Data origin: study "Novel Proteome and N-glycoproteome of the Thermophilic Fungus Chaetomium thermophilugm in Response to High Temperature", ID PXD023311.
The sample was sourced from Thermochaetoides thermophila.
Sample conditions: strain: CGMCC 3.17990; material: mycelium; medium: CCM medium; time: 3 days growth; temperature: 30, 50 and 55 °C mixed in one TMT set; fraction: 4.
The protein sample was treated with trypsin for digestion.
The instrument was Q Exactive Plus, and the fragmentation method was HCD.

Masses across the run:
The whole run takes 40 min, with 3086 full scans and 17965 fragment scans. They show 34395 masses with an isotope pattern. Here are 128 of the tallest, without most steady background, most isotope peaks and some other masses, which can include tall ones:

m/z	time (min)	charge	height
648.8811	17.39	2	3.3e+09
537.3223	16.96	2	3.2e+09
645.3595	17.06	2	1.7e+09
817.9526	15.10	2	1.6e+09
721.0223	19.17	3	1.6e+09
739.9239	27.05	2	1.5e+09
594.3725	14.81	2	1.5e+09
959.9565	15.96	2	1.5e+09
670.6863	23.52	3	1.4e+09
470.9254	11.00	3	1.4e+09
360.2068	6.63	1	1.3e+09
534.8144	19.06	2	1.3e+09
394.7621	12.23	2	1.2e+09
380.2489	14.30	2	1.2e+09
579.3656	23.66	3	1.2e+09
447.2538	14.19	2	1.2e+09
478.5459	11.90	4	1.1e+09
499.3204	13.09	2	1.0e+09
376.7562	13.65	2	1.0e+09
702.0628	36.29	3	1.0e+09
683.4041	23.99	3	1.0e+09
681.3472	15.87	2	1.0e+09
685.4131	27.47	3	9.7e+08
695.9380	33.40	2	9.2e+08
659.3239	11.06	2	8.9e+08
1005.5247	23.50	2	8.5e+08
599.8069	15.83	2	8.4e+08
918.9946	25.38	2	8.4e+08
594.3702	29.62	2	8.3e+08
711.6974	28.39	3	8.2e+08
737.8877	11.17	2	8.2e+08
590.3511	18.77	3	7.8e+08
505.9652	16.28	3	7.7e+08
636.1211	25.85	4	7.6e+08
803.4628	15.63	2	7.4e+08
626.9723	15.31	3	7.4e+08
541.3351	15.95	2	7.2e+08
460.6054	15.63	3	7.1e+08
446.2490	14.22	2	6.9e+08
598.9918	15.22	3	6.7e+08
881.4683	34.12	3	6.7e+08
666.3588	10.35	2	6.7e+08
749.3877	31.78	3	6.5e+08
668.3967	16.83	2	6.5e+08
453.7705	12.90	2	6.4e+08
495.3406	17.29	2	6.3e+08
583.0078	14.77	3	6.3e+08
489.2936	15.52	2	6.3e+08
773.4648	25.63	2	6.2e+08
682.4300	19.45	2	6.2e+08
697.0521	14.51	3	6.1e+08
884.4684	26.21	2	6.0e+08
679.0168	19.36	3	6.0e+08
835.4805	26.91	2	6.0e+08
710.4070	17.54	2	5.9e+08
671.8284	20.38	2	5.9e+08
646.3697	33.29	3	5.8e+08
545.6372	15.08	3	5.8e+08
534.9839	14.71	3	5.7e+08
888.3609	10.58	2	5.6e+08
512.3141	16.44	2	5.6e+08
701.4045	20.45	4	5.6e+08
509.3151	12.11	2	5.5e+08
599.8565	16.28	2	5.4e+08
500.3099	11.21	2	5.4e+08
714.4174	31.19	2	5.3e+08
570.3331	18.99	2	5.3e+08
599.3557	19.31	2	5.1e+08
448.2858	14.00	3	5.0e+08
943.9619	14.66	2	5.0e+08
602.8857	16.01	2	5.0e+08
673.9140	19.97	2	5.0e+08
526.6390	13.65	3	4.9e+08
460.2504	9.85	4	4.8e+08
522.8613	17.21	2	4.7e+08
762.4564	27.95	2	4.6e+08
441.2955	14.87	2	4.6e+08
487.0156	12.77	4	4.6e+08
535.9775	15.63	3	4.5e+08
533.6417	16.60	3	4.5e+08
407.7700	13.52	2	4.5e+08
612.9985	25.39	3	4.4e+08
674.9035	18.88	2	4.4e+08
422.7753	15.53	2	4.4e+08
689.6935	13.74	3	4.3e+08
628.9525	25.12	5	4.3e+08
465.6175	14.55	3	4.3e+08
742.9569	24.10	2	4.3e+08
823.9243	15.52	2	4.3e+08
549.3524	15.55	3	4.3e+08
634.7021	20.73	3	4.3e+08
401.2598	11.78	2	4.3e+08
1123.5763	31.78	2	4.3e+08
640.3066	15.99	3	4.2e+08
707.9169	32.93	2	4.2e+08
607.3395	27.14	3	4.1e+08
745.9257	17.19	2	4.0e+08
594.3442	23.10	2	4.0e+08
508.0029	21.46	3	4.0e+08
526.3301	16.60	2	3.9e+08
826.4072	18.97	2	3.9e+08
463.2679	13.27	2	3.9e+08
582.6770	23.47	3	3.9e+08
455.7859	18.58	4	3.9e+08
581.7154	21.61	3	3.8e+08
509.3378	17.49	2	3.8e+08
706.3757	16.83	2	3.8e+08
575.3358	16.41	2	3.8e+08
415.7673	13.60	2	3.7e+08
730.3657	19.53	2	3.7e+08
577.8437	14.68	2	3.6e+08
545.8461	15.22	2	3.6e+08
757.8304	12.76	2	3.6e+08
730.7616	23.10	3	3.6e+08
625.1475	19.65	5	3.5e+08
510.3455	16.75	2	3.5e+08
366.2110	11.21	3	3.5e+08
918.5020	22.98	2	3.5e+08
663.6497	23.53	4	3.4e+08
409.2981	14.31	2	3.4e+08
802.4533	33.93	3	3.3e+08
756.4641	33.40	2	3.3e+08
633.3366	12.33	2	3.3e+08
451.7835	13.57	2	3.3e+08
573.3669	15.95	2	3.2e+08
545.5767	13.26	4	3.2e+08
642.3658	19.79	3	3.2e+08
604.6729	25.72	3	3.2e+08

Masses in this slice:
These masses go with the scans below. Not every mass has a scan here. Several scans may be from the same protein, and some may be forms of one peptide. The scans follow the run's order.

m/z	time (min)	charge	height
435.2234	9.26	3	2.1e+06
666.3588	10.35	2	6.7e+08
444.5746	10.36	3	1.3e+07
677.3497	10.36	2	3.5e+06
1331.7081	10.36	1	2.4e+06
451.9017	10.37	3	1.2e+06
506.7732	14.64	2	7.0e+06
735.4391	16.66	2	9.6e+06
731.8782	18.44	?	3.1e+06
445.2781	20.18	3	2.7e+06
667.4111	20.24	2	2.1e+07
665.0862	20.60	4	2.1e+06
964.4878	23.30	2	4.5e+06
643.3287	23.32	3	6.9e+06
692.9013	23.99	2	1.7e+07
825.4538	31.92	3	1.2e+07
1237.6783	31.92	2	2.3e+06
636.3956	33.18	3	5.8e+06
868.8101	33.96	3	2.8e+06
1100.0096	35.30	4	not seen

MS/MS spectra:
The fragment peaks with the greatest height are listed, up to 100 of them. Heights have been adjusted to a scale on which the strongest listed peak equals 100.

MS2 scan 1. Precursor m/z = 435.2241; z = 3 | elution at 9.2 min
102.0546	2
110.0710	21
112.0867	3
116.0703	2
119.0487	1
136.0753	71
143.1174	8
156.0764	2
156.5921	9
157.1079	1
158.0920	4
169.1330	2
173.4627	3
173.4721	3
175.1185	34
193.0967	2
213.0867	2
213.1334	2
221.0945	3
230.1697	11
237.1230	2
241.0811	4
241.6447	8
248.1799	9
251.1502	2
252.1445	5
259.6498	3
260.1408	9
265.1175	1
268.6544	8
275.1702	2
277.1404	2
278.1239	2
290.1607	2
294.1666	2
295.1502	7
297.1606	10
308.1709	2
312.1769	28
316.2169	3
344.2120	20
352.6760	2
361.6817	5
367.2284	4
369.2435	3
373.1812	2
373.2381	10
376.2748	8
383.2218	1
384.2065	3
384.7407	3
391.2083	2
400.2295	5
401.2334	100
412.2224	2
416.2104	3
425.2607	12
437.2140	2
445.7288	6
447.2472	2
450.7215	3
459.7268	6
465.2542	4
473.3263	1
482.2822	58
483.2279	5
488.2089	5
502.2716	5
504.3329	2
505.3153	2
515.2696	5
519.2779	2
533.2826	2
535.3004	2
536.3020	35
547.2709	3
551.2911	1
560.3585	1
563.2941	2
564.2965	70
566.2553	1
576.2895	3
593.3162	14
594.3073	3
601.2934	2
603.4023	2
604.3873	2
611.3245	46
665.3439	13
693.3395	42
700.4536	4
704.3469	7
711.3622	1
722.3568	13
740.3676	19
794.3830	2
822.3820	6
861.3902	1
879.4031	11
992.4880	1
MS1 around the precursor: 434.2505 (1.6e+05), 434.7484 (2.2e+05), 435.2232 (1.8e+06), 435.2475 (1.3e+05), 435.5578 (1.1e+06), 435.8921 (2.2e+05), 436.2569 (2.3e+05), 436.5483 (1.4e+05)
Fragment ions:
mz,ion
102.0546,E immonium
110.0710,H immonium
112.0867,R-NH3 immonium
136.0753,Y immonium
156.5921,y2 2+
157.1079,y1-H2O
158.0920,y1-NH3
175.1185,y1
213.1334,y3 2+
230.1697,intact tag
241.6447,y4 2+
251.1502,int. LH
294.1666,y2-H2O
295.1502,y2-NH3
297.1606,y5-H2O 2+
308.1709,int. GLH
312.1769,y2
316.2169,a1
344.2120,b1
361.6817,y6-H2O 2+
373.2381,a2
383.2218,b2-H2O
384.2065,b2-NH3
401.2334,b2
425.2607,y3
437.2140,int. EGLH
465.2542,y4-NH3
482.2822,y4
536.3020,a3
547.2709,b3-NH3
564.2965,b3
593.3162,y5-H2O
611.3245,y5
665.3439,a4
693.3395,b4
722.3568,y6-H2O
740.3676,y6
794.3830,a5
822.3820,b5
861.3902,b6-H2O
879.4031,b6
992.4880,b7
Plausible peptides:
1. (+229.16)-NGYEEGLHR 99%

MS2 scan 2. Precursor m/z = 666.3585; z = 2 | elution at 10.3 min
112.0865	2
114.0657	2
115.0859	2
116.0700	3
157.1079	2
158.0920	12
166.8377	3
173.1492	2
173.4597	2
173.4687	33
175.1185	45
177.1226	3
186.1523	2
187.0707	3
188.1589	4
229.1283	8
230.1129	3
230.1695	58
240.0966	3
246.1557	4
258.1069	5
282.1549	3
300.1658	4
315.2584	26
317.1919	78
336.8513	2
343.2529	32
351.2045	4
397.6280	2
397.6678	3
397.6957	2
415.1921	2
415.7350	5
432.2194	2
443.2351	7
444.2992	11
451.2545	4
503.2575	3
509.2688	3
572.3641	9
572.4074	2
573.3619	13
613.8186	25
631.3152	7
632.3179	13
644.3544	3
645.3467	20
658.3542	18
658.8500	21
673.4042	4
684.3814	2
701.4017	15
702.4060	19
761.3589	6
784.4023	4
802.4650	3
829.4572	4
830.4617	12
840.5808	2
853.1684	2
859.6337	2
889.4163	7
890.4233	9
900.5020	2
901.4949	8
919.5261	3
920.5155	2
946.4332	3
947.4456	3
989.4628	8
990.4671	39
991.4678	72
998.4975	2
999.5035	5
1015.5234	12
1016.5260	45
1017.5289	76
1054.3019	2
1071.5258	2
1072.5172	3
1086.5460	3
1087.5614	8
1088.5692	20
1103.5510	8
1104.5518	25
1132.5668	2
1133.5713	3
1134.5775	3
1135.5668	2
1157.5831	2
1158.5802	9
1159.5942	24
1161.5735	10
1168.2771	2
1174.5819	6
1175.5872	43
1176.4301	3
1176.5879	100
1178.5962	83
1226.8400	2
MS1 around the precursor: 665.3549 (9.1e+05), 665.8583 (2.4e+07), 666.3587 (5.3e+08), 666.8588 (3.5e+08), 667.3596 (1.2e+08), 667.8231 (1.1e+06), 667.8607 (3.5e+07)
Fragment ions:
mz,ion
112.0865,R-NH3 immonium
157.1079,y1-H2O
158.0920,y1-NH3
175.1185,y1
229.1283,y2-NH3
230.1695,intact tag
246.1557,y2
258.1069,int. ADA
300.1658,y3-NH3
315.2584,a1
317.1919,y3
343.2529,b1
415.1921,y4-NH3
432.2194,y4
444.2992,b2
503.2575,y5
572.3641,b3
631.3152,y6
673.4042,a4
684.3814,b4-NH3
701.4017,b4
829.4572,b5
900.5020,b6
989.4628,y9
998.4975,b7-NH3
1015.5234,b7
Plausible peptides:
1. (+229.16)-ITQEQADAAR 99%

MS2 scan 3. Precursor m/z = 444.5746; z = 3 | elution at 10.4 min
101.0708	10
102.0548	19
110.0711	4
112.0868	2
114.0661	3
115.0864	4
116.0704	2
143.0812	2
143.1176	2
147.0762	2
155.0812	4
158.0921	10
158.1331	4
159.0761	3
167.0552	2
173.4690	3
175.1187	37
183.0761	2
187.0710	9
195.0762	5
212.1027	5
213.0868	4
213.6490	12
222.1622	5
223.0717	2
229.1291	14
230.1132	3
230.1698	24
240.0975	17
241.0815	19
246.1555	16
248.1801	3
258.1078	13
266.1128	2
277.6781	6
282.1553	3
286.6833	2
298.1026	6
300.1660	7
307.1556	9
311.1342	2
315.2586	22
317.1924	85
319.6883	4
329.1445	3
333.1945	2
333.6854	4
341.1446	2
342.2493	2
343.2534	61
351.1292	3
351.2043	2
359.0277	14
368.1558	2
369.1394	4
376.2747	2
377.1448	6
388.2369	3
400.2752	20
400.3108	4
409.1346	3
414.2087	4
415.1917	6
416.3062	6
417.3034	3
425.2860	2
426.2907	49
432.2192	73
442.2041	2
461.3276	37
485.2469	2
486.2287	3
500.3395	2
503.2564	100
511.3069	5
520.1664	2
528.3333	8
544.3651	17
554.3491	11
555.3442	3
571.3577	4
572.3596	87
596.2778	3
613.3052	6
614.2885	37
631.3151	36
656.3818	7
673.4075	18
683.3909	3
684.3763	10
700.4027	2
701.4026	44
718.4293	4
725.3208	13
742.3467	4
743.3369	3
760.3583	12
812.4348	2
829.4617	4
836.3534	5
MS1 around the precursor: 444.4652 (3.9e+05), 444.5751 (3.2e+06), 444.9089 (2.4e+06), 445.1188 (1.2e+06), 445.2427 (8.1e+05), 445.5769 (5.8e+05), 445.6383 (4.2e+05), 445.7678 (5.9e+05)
The same neutral mass as scan 2, at another charge and at about the same time. Shared peaks include scan 2's b4, b5, y1, y2, y3, y4, y5 and y6.
Fragment ions:
mz,ion
101.0708,Q immonium
102.0548,E immonium
112.0868,R-NH3 immonium
115.0864,int. AA-CO
143.0812,int. AA
158.0921,y1-NH3
159.0761,int. AD-CO
175.1187,y1
187.0710,int. AD
212.1027,int. TQ-H2O
229.1291,y2-NH3
230.1132,int. TQ
230.1698,intact tag
240.0975,int. QE-H2O
246.1555,y2
258.1078,int. QE
300.1660,y3-NH3
307.1556,y6-H2O 2+
311.1342,int. EQA-H2O
315.2586,a1
317.1924,y3
329.1445,int. EQA
343.2534,b1
414.2087,y4-H2O
415.1917,y4-NH3
416.3062,a2
426.2907,b2-H2O
432.2192,y4
485.2469,y5-H2O
486.2287,y5-NH3
503.2564,y5
544.3651,a3
554.3491,b3-H2O
572.3596,b3
613.3052,y6-H2O
614.2885,y6-NH3
631.3151,y6
673.4075,a4
683.3909,b4-H2O
684.3763,b4-NH3
701.4026,b4
742.3467,y7-H2O
743.3369,y7-NH3
760.3583,y7
812.4348,b5-NH3
829.4617,b5
Plausible peptides:
1. (+229.16)-ITQEQADAAR 99%

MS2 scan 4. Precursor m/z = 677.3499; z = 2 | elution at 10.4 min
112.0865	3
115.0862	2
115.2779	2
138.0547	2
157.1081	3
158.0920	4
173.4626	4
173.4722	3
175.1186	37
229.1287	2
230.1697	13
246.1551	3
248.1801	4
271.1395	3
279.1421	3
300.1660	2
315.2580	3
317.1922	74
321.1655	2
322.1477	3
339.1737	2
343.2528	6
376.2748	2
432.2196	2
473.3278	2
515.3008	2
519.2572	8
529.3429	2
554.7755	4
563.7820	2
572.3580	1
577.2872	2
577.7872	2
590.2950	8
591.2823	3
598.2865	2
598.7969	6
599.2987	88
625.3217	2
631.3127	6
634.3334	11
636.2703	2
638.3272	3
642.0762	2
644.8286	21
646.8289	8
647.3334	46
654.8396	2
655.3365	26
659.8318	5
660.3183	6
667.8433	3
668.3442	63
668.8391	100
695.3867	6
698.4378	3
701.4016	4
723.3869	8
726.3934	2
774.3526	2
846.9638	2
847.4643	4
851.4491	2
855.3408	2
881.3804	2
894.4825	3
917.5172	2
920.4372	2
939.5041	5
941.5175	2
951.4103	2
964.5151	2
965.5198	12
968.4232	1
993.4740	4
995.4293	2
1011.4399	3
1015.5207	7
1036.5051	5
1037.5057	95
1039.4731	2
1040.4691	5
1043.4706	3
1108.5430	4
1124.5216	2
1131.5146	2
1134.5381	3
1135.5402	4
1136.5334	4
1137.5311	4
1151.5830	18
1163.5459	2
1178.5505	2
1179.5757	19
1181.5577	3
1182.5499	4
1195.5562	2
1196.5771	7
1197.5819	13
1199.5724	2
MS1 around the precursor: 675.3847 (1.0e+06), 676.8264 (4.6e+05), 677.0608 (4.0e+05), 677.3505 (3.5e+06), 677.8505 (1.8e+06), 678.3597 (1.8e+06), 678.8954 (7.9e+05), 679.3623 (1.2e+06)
Against scan 2, the neutral mass is about 21.98 Da heavier. Shared peaks include that scan's b1, b3, y1, y2, y3, y4 and y6. Shifted by that mass: scan 2's b4 to 723.3869, b5 to 851.4491, b7 to 1037.5057, y9 to 1011.4399.
Fragment ions:
mz,ion
112.0865,R-NH3 immonium
157.1081,y1-H2O
158.0920,y1-NH3
175.1186,y1
229.1287,y2-NH3
230.1697,intact tag
246.1551,y2
300.1660,y3-NH3
315.2580,a1
317.1922,y3
343.2528,b1
432.2196,y4
572.3580,b3
631.3127,y6
668.3442,prec-H2O 2+
668.8391,prec-NH3 2+
695.3867,a4
723.3869,b4
851.4491,b5
1011.4399,y9
1037.5057,b7
1108.5430,b8
1151.5830,a9
1179.5757,b9
Plausible peptides:
1. (+229.16)-ITQEQADAAR and a sodium ion in place of a proton (+21.982 Da), position not fixed by the fragments 90%

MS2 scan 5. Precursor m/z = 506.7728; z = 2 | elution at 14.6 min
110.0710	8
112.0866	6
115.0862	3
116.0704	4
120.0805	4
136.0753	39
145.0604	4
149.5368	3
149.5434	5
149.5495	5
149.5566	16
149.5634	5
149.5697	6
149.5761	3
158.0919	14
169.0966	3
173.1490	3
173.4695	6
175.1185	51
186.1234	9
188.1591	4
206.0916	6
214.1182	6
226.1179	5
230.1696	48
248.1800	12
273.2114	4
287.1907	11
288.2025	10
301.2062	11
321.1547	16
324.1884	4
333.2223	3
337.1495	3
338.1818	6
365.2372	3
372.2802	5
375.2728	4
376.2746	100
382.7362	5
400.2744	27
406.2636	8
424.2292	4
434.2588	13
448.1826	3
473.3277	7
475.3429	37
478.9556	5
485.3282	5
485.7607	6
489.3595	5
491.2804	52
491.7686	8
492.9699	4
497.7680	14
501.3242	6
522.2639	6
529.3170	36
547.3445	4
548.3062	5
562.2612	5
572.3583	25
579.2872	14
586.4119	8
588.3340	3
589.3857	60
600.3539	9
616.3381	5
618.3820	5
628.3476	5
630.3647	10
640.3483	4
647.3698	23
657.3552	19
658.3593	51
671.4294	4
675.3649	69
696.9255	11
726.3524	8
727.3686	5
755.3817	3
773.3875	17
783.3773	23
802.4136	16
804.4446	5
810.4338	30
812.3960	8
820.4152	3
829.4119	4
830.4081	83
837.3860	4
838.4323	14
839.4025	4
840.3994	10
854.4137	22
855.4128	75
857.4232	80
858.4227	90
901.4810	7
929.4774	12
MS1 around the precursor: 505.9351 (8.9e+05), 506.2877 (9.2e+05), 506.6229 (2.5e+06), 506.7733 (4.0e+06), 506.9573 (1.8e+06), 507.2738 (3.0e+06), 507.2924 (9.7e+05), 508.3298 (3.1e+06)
Fragment ions:
mz,ion
112.0866,R-NH3 immonium
120.0805,F immonium
136.0753,Y immonium
158.0919,y1-NH3
175.1185,y1
230.1696,intact tag
287.1907,b1
321.1547,y2-NH3
338.1818,y2
406.2636,a2
434.2588,b2
491.2804,b3
497.7680,prec-H2O 2+
522.2639,y4
562.2612,y5-NH3
579.2872,y5
588.3340,b4
647.3698,a5
657.3552,b5-H2O
675.3649,b5
726.3524,y6
810.4338,a6
820.4152,b6-H2O
838.4323,b6
Plausible peptides:
1. (+229.16)-GFGPSYR 99%

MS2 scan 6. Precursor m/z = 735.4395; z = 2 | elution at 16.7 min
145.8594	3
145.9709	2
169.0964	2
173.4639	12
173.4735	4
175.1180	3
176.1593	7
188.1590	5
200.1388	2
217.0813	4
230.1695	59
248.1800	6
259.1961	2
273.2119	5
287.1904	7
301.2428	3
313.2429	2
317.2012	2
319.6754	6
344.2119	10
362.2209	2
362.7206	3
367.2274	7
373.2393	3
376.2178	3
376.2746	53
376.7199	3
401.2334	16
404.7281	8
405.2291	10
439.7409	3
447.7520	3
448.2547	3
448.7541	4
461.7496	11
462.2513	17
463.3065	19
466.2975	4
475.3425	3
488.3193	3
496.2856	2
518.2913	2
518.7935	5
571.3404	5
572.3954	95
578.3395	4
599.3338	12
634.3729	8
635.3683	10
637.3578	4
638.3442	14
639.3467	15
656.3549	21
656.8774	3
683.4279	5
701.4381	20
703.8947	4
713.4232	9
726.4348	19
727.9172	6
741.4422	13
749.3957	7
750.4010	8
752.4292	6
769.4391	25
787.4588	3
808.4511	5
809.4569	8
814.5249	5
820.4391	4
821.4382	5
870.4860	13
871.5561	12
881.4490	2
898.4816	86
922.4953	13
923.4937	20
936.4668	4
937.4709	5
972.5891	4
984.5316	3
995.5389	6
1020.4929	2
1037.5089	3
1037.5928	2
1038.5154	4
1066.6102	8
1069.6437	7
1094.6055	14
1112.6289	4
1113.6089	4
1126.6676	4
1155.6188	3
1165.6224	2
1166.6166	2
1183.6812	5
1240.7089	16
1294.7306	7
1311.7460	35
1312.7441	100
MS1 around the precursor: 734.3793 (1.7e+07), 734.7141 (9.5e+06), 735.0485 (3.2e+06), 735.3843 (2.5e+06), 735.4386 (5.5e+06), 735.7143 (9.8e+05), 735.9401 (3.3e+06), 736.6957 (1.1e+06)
Fragment ions:
mz,ion
230.1695,intact tag
259.1961,a1
287.1904,b1
344.2119,b2
373.2393,a3
376.2746,y1
401.2334,b3
475.3425,y2
571.3404,a5
572.3954,y3
599.3338,b5
638.3442,b6-H2O
656.3549,b6
683.4279,y4-H2O
701.4381,y4
726.4348,prec-H2O 2+
741.4422,a7
769.4391,b7
814.5249,y5
870.4860,a8
898.4816,b8
972.5891,y7
995.5389,b9
1066.6102,a10
1069.6437,y8
1094.6055,b10
1126.6676,y9
1183.6812,y10
Plausible peptides:
1. (+229.16)-GGGPTGLEPVK(+229.16) 99%

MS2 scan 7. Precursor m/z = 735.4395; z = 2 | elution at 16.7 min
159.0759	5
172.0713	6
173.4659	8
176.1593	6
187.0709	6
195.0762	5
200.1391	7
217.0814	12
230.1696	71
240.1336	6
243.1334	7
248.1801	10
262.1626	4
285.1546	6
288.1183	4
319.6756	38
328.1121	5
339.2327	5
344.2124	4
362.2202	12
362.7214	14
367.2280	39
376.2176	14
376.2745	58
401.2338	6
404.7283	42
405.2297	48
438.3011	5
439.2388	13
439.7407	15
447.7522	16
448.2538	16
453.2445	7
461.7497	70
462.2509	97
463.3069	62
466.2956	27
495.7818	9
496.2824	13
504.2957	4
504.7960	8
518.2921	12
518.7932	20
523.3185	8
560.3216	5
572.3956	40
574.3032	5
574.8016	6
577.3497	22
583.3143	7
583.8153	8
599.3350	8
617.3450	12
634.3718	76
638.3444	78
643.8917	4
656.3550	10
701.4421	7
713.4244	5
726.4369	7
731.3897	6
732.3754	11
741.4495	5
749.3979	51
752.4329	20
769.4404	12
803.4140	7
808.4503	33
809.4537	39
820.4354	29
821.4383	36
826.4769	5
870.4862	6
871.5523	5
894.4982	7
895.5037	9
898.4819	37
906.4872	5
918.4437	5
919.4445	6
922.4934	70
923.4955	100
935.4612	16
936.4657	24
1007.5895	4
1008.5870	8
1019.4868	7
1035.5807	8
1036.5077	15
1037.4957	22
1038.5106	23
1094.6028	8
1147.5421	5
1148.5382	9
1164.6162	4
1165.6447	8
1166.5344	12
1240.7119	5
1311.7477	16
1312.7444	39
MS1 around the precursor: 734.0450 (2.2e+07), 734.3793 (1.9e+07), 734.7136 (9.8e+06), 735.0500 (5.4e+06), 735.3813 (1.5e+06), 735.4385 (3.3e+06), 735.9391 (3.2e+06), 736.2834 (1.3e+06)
The same precursor as scan 6 and at about the same time. The peaks in common include scan 6's b5, b6, b7, b8, b10, y1, y3 and y4.
Fragment ions:
mz,ion
230.1696,intact tag
344.2124,b2
376.2745,y1
401.2338,b3
572.3956,y3
599.3350,b5
638.3444,b6-H2O
656.3550,b6
701.4421,y4
726.4369,prec-H2O 2+
741.4495,a7
769.4404,b7
870.4862,a8
898.4819,b8
1094.6028,b10
Plausible peptides:
1. (+229.16)-GGGPTGLEPVK(+229.16) 90%

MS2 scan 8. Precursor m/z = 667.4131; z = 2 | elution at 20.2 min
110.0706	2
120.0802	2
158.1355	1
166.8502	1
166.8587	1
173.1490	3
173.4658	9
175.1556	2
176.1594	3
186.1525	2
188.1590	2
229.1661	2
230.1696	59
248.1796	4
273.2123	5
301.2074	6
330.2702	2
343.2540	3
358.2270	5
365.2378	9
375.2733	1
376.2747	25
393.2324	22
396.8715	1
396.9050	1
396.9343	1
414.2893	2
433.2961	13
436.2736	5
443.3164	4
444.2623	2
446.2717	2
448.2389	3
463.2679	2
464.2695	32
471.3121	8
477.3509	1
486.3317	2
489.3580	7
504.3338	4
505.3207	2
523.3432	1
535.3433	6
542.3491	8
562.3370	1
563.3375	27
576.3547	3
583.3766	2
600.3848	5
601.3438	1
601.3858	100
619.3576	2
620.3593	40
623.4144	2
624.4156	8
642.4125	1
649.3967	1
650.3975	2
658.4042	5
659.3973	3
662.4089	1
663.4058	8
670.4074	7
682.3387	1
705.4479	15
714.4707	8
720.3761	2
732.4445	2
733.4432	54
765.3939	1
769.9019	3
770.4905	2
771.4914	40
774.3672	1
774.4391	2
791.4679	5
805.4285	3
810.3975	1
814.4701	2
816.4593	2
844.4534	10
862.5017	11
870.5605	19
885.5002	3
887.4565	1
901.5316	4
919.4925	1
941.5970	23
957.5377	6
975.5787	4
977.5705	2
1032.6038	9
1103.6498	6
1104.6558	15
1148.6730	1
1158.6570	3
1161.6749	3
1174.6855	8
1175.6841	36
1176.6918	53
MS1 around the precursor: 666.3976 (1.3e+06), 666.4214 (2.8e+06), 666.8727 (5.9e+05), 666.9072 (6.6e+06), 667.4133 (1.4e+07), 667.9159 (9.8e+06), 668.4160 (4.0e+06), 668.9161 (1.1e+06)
Fragment ions:
mz,ion
230.1696,intact tag
365.2378,a1
376.2747,y1
393.2324,b1
433.2961,y2
436.2736,a2
464.2695,b2
504.3338,y3
535.3433,a3
563.3375,b3
583.3766,y4-H2O
601.3858,y4
620.3593,b4
658.4042,prec-H2O 2+
705.4479,a5
714.4707,y5
733.4432,b5
771.4914,y6
870.5605,y7
901.5316,b7
941.5970,y8
Plausible peptides:
1. (+229.16)-YAVGLPAGK(+229.16) 99%

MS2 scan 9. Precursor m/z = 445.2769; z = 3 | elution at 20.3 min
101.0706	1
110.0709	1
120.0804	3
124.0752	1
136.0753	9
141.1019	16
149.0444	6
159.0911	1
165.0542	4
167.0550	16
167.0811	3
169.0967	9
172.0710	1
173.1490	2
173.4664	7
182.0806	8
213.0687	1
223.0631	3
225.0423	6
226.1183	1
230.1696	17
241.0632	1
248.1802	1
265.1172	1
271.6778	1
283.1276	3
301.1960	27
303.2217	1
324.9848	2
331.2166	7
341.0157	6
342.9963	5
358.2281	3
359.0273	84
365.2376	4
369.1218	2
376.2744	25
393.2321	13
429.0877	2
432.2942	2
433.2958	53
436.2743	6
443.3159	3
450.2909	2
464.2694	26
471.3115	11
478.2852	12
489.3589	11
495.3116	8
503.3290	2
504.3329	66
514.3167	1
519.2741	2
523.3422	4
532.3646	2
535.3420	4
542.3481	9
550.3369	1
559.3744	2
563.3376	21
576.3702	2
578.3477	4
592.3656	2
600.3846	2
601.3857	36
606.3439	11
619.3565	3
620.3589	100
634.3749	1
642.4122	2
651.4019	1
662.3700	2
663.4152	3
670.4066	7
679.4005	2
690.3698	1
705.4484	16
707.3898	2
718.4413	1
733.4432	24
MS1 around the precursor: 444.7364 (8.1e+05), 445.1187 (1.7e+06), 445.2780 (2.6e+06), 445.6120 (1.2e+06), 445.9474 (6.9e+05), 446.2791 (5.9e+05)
Same neutral mass as scan 8, in a different charge state and at about the same time. Shared peaks include scan 8's b2, b3, b4, b5, y1, y2, y3 and y4.
Fragment ions:
mz,ion
136.0753,Y immonium
141.1019,int. PA-CO
169.0967,int. PA
226.1183,int. PAG
230.1696,intact tag
301.1960,y4 2+
365.2376,a1
376.2744,y1
393.2321,b1
433.2958,y2
436.2743,a2
464.2694,b2
504.3329,y3
535.3420,a3
563.3376,b3
592.3656,a4
601.3857,y4
620.3589,b4
705.4484,a5
733.4432,b5
Plausible peptides:
1. (+229.16)-YAVGLPAGK(+229.16) 99%

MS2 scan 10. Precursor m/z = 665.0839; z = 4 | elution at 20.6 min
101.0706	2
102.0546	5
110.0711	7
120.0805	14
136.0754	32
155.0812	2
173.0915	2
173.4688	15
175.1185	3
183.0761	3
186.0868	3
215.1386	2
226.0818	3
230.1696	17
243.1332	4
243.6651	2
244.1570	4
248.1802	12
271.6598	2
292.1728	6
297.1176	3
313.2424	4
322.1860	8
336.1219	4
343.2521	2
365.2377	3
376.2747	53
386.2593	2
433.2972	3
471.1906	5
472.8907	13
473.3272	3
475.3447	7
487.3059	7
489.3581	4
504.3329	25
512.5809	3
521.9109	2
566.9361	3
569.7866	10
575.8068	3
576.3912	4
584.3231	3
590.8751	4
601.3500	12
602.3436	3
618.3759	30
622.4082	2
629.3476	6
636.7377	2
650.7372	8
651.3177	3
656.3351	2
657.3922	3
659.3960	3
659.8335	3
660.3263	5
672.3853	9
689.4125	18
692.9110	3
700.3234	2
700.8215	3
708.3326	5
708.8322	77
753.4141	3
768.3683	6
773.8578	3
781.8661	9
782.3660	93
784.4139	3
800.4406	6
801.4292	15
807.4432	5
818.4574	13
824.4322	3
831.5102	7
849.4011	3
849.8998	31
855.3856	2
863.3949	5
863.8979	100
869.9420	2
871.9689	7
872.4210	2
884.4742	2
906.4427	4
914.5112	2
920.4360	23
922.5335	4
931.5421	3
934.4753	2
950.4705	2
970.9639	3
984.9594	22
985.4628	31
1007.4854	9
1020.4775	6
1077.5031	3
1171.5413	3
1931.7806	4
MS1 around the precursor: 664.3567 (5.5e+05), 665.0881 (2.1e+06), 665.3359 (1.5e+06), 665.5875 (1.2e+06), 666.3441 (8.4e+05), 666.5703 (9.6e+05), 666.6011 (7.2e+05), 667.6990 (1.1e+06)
Fragment ions:
mz,ion
101.0706,Q immonium
102.0546,E immonium
110.0711,H immonium
120.0805,F immonium
136.0754,Y immonium
186.0868,int. AN
215.1386,int. IE-CO
230.1696,intact tag
243.1332,int. IE
244.1570,y2-NH3 2+
343.2521,b1
376.2747,y1
472.8907,b9 3+
487.3059,y2-NH3
504.3329,y2
521.9109,b10 3+
569.7866,b7 2+
618.3759,y3
651.3177,b8 2+
672.3853,y4-NH3
689.4125,y4
700.3234,b9-NH3 2+
700.8215,b9-NH3 2+ 13C
708.8322,b9 2+
773.8578,b10-NH3 2+
782.3660,b10 2+
800.4406,y5-H2O
801.4292,y5-NH3
818.4574,y5
855.3856,b11-NH3 2+
863.8979,b11 2+
914.5112,y6-NH3
920.4360,b12 2+
931.5421,y6
984.9594,b13 2+
985.4628,b13 2+ 13C
1020.4775,b14 2+
1077.5031,b15 2+
Plausible peptides:
1. (+229.16)-IEEERHDYDFYIEANQK(+229.16) 99%

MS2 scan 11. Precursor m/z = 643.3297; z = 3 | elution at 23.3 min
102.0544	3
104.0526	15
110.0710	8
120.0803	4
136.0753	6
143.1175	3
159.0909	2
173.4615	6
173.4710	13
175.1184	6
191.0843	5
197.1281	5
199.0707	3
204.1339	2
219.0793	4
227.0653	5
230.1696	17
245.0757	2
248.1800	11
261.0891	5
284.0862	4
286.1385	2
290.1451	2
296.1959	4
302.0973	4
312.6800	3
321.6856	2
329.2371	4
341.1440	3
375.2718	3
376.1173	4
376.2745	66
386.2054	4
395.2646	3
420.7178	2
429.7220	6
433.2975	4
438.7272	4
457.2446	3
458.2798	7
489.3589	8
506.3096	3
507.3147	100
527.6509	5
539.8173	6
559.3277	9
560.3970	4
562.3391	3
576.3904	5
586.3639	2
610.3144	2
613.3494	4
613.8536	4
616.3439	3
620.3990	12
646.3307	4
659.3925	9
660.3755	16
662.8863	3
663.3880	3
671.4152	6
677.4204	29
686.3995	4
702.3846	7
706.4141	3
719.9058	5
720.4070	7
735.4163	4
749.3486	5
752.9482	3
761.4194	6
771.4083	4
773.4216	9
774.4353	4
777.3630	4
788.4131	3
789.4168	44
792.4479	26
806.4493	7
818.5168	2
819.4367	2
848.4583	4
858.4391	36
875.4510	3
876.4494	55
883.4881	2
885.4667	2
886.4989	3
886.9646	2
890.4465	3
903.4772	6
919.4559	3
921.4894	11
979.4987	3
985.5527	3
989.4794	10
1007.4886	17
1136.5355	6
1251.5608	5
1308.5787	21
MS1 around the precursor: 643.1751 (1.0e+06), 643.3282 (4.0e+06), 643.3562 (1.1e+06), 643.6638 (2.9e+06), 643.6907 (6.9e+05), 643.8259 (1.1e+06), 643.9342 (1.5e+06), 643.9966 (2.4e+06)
Fragment ions:
mz,ion
102.0544,E immonium
104.0526,M immonium
191.0843,int. SM-CO
219.0793,int. SM
227.0653,int. ED-H2O
230.1696,intact tag
245.0757,int. ED
261.0891,int. ME
284.0862,int. EDG-H2O
286.1385,int. DGL
302.0973,int. EDG
329.2371,b1
376.1173,int. MED
376.2745,y1
458.2798,b2
507.3147,y2
559.3277,b3
620.3990,y3
660.3755,b4
677.4204,y4
761.4194,a5
771.4083,b5-H2O
774.4353,y5-H2O
789.4168,b5
792.4479,y5
848.4583,a6
858.4391,b6-H2O
876.4494,b6
903.4772,y6-H2O
921.4894,y6
979.4987,a7
989.4794,b7-H2O
1007.4886,b7
1136.5355,b8
1251.5608,b9
1308.5787,b10
Plausible peptides:
1. (+229.16)-VETTESMEDGLMK(+229.16) 99%

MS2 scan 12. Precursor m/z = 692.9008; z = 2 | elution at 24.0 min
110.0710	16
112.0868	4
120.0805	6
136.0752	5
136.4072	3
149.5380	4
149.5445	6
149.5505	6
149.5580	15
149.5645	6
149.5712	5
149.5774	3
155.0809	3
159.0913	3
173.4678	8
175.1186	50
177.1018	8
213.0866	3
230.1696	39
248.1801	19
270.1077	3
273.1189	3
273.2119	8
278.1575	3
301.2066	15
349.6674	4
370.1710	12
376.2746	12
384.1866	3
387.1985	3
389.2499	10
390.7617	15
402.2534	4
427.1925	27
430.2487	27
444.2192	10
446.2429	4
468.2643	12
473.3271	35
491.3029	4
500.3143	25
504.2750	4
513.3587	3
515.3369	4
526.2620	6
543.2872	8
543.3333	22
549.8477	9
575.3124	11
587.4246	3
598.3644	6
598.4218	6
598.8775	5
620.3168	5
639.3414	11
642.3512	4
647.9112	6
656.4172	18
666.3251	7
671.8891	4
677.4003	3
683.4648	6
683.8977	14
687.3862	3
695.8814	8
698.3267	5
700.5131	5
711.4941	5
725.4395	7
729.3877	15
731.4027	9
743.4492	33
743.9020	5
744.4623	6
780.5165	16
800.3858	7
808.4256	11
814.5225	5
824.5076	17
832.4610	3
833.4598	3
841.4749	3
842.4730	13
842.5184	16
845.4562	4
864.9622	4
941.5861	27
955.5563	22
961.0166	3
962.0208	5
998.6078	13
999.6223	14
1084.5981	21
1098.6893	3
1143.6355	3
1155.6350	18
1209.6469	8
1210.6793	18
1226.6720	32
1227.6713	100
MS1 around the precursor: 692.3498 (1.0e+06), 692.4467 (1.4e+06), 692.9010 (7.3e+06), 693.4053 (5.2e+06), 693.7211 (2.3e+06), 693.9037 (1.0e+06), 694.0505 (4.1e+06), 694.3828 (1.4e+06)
Fragment ions:
mz,ion
112.0868,R-NH3 immonium
175.1186,y1
230.1696,intact tag
270.1077,int. GPD
273.1189,y2-NH3
273.2119,a1
301.2066,b1
370.1710,y3-NH3
387.1985,y3
402.2534,a2
427.1925,y4-NH3
430.2487,b2
444.2192,y4
515.3369,a3
526.2620,y5-NH3
543.2872,y5
543.3333,b3
642.3512,y6
656.4172,b4
683.8977,prec-H2O 2+
725.4395,b5-H2O
729.3877,y7
743.4492,b5
814.5225,a6
824.5076,b6-H2O
842.4730,y8
842.5184,b6
941.5861,b7
955.5563,y9
998.6078,b8
1084.5981,y10
1210.6793,b10
Plausible peptides:
1. (+229.16)-AEILSVVGPDR 99%
Probably co-isolated: (+229.16)-K(+229.16)LPSDVPVPPIPK(+229.16) (3+), giving y1 376.2746, y2 473.3271, y4 683.4648, b2 700.5131, y5 780.5165, b5 999.6223, b6 1098.6893

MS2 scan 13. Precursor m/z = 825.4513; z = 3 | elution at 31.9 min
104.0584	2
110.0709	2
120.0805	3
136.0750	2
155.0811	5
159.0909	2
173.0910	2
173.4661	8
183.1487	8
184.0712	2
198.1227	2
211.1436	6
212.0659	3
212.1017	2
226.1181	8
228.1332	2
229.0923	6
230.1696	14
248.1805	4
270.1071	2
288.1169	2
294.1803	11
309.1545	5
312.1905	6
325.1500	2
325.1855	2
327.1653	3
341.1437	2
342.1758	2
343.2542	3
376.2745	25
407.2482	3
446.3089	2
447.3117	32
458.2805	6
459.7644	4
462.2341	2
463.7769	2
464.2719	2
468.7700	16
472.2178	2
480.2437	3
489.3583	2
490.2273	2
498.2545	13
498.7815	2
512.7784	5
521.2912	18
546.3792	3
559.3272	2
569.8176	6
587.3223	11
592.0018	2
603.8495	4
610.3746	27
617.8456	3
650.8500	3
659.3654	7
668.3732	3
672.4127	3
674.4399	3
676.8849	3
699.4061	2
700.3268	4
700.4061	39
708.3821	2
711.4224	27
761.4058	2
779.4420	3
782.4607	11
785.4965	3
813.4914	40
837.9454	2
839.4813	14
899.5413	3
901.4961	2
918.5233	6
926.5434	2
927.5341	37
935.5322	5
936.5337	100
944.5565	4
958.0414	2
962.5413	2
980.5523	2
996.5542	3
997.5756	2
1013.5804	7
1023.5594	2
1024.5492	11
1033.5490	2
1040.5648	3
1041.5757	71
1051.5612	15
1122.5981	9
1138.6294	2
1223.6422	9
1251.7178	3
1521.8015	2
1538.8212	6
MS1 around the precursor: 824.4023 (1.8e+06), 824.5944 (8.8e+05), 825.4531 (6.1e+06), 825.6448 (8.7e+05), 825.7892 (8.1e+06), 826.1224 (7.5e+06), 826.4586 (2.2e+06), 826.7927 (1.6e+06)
Fragment ions:
mz,ion
136.0750,Y immonium
155.0811,int. PG
173.0910,int. TA
183.1487,int. PL-CO
211.1436,int. PL
212.1017,int. NP
226.1181,int. PGA
228.1332,int. IN
229.0923,int. NN
230.1696,intact tag
270.1071,int. DPG
288.1169,int. TAD
294.1803,int. PLT-H2O
312.1905,int. PLT
325.1855,int. NPL
327.1653,int. PGAT
341.1437,int. ADPG
342.1758,int. INN
343.2542,b1
376.2745,y1
447.3117,y2
458.2805,b2
459.7644,y7-H2O 2+
468.7700,y7 2+
490.2273,int. PGATY
498.2545,int. PLTAD
559.3272,a3
587.3223,b3
610.3746,y3
672.4127,a4
700.4061,b4
708.3821,y12-H2O 2+
711.4224,y4
782.4607,y5
785.4965,a5
813.4914,b5
839.4813,y6
899.5413,a6
918.5233,y7-H2O
927.5341,b6
936.5337,y7
1013.5804,a7
1023.5594,b7-H2O
1024.5492,b7-NH3
1033.5490,y8-H2O
1041.5757,b7
1051.5612,y8
1122.5981,y9
1138.6294,b8
1223.6422,y10
1251.7178,b9
1521.8015,b12-NH3
1538.8212,b12
Plausible peptides:
1. (+229.16)-IDELINNPLTADPGATYAK(+229.16) 99%

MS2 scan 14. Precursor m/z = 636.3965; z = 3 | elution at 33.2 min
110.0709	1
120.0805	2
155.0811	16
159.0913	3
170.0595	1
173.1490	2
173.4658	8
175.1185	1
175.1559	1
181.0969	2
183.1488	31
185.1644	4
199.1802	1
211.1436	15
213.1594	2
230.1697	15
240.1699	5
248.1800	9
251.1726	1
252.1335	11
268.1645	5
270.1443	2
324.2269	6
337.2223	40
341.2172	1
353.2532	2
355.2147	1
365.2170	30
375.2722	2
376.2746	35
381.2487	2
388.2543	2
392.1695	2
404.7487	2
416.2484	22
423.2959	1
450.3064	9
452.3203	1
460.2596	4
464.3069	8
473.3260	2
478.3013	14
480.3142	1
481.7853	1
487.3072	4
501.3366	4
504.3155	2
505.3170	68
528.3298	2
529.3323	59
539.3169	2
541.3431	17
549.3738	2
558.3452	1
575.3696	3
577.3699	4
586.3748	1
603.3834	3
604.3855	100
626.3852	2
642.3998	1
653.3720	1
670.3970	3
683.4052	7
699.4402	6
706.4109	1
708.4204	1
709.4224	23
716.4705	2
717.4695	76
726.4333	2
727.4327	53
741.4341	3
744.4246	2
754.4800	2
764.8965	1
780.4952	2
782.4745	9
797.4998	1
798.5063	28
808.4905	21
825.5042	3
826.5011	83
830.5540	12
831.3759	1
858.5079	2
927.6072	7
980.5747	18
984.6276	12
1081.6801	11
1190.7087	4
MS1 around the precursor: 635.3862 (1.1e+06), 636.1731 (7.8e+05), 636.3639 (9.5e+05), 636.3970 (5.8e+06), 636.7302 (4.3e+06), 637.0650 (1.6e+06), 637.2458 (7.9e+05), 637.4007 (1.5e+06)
Fragment ions:
mz,ion
155.0811,int. PG
159.0913,W immonium
183.1488,int. LP-CO
185.1644,int. IV-CO
211.1436,int. LP
213.1594,int. IV
230.1697,intact tag
252.1335,int. PGP
268.1645,int. GPI
324.2269,int. PII
365.2170,int. PGPI
376.2746,y1
381.2487,int. GPII
388.2543,a1
416.2484,b1
423.2959,int. PIIV
464.3069,y6 2+
478.3013,int. PGPII
487.3072,y2-H2O
501.3366,a2
505.3170,y2
529.3323,b2
541.3431,y8 2+
577.3699,int. PGPIIV
586.3748,y3-H2O
604.3855,y3
626.3852,b3
699.4402,a4
709.4224,b4-H2O
717.4695,y4
727.4327,b4
798.5063,a5
808.4905,b5-H2O
826.5011,b5
830.5540,y5
927.6072,y6
980.5747,b7
984.6276,y7
1081.6801,y8
1190.7087,b9
Plausible peptides:
1. (+229.16)-WLPTVPGPIIVEK(+229.16) 99%

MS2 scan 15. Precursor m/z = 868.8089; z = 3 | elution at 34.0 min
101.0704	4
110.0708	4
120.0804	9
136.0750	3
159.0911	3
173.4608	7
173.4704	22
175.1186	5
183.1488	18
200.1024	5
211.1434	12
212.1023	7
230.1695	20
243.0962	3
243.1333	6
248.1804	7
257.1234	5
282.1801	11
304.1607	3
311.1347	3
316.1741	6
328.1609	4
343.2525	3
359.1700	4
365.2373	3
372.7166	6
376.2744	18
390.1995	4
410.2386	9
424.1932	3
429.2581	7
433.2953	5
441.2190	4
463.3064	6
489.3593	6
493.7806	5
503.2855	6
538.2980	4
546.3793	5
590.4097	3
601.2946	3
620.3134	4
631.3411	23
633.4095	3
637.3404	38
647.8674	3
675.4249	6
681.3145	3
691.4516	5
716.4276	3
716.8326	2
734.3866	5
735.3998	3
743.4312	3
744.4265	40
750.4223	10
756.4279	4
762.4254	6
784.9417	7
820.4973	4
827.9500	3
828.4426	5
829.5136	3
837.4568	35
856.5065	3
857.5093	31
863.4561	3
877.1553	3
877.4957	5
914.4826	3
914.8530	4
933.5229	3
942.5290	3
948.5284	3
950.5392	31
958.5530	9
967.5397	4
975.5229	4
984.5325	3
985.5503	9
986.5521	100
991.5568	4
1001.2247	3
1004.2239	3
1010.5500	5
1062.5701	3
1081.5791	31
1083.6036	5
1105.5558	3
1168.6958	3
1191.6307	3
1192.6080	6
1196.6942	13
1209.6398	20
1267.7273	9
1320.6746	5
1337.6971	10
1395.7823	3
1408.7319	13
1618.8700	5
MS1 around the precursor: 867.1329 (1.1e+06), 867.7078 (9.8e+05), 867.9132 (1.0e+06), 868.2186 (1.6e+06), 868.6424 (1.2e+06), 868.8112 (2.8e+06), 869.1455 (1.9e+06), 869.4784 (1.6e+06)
Fragment ions:
mz,ion
101.0704,Q immonium
110.0708,H immonium
175.1186,y1
183.1488,int. PI-CO
200.1024,int. AQ
211.1434,int. PI
230.1695,intact tag
243.1333,int. LE
257.1234,int. QQ
282.1801,int. PIA
304.1607,y2
328.1609,int. AQQ
390.1995,b1
410.2386,int. PIAQ
424.1932,y3-NH3
441.2190,y3
503.2855,b2
538.2980,int. PIAQQ
620.3134,y5-NH3
631.3411,b3
637.3404,y5
716.4276,a4
744.4265,b4
750.4223,y6
829.5136,a5
837.4568,y7
857.5093,b5
950.5392,y8
958.5530,a6
986.5521,b6
1081.5791,y9
1083.6036,b7
1168.6958,a8
1191.6307,y10-H2O
1192.6080,y10-NH3
1196.6942,b8
1209.6398,y10
1267.7273,b9
1320.6746,y11-NH3
1337.6971,y11
1395.7823,b10
1408.7319,y12
1618.8700,y14
Plausible peptides:
1. (+229.16)-C(+57.02)IQLLEPIAQQMLSLPVHER 99%

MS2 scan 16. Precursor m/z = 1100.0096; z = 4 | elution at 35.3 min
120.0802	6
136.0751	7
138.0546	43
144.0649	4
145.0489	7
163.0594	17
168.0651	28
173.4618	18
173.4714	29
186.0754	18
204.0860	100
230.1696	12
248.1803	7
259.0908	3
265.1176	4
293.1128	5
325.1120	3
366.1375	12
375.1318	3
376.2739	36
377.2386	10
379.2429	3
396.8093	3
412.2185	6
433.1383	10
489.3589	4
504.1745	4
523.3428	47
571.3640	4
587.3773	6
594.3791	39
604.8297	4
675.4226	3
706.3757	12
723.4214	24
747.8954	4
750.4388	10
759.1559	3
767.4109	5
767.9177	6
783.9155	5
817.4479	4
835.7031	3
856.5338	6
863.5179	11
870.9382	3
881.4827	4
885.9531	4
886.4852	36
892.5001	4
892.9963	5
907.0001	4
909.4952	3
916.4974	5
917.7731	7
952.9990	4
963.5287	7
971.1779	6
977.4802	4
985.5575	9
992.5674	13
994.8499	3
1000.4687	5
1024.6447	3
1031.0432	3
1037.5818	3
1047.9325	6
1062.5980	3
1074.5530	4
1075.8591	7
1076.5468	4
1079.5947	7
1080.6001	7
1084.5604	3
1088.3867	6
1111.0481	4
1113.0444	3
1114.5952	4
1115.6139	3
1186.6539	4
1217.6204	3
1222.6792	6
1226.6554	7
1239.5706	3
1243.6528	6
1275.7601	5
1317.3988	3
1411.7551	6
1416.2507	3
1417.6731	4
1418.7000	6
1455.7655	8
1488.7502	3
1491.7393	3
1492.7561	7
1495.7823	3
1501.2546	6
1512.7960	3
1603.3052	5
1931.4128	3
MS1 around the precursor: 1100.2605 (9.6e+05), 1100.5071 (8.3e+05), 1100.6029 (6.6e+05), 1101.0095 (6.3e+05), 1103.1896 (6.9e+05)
Fragment ions: none made
Plausible peptides: not identified

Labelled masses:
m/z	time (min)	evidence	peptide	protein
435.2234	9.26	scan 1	(+229.16)-NGYEEGLHR	Putative paired amphipathic helix protein (G0SBV5)
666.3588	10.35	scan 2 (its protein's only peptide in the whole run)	(+229.16)-ITQEQADAAR	3-hydroxybutyryl-CoA dehydrogenase-like protein (G0S824) (rests on one peptide)
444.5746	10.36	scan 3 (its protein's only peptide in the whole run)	(+229.16)-ITQEQADAAR	3-hydroxybutyryl-CoA dehydrogenase-like protein (G0S824) (rests on one peptide)
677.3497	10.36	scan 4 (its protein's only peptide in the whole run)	(+229.16)-ITQEQADAAR, carrying a sodium ion in place of a proton (+21.982 Da) at an undetermined site	3-hydroxybutyryl-CoA dehydrogenase-like protein (G0S824) (rests on one peptide)
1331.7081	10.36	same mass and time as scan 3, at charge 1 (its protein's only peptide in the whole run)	(+229.16)-ITQEQADAAR	3-hydroxybutyryl-CoA dehydrogenase-like protein (G0S824) (rests on one peptide)
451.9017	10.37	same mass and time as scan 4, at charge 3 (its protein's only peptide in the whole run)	(+229.16)-ITQEQADAAR plus a sodium ion in place of a proton (+21.982 Da), site not determined	3-hydroxybutyryl-CoA dehydrogenase-like protein (G0S824) (rests on one peptide)
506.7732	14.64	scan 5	(+229.16)-GFGPSYR	Putative paired amphipathic helix protein (G0SBV5)
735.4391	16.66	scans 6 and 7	(+229.16)-GGGPTGLEPVK(+229.16)	Uncharacterized protein (G0SCL9)
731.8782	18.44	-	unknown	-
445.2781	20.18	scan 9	(+229.16)-YAVGLPAGK(+229.16)	Homoaconitase, mitochondrial (G0SHD0)
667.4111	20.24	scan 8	(+229.16)-YAVGLPAGK(+229.16)	Homoaconitase, mitochondrial (G0SHD0)
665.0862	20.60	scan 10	(+229.16)-IEEERHDYDFYIEANQK(+229.16)	Putative paired amphipathic helix protein (G0SBV5)
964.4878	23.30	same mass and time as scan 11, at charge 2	(+229.16)-VETTESMEDGLMK(+229.16)	Uncharacterized protein (G0SHL3)
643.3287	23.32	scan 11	(+229.16)-VETTESMEDGLMK(+229.16)	Uncharacterized protein (G0SHL3)
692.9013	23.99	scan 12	(+229.16)-AEILSVVGPDR	Uncharacterized protein (G0SCL9)
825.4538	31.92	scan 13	(+229.16)-IDELINNPLTADPGATYAK(+229.16)	Homoaconitase, mitochondrial (G0SHD0)
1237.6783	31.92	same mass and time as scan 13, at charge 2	(+229.16)-IDELINNPLTADPGATYAK(+229.16)	Homoaconitase, mitochondrial (G0SHD0)
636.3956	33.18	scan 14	(+229.16)-WLPTVPGPIIVEK(+229.16)	Putative paired amphipathic helix protein (G0SBV5)
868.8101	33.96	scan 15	(+229.16)-C(+57.02)IQLLEPIAQQMLSLPVHER	Putative paired amphipathic helix protein (G0SBV5)
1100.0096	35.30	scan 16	unknown	-

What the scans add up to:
- Scans 1, 5, 10, 14 and 15: 5 peptides of Putative paired amphipathic helix protein (CTHT_0054930, G0SBV5, Chaetomium thermophilum). These scans cover residues 952-958, 1003-1048 and 1325-1337 of its 1974 residues.
- Scans 6, 7 and 12: 2 peptides of Uncharacterized protein (CTHT_0057700, G0SCL9, Chaetomium thermophilum). These scans cover residues 356-366 and 409-419 of its 542 residues.
- Scans 8, 9 and 13: 2 peptides of Homoaconitase, mitochondrial (CTHT_0069590, G0SHD0, Chaetomium thermophilum). These scans cover residues 91-99 and 344-362 of its 791 residues.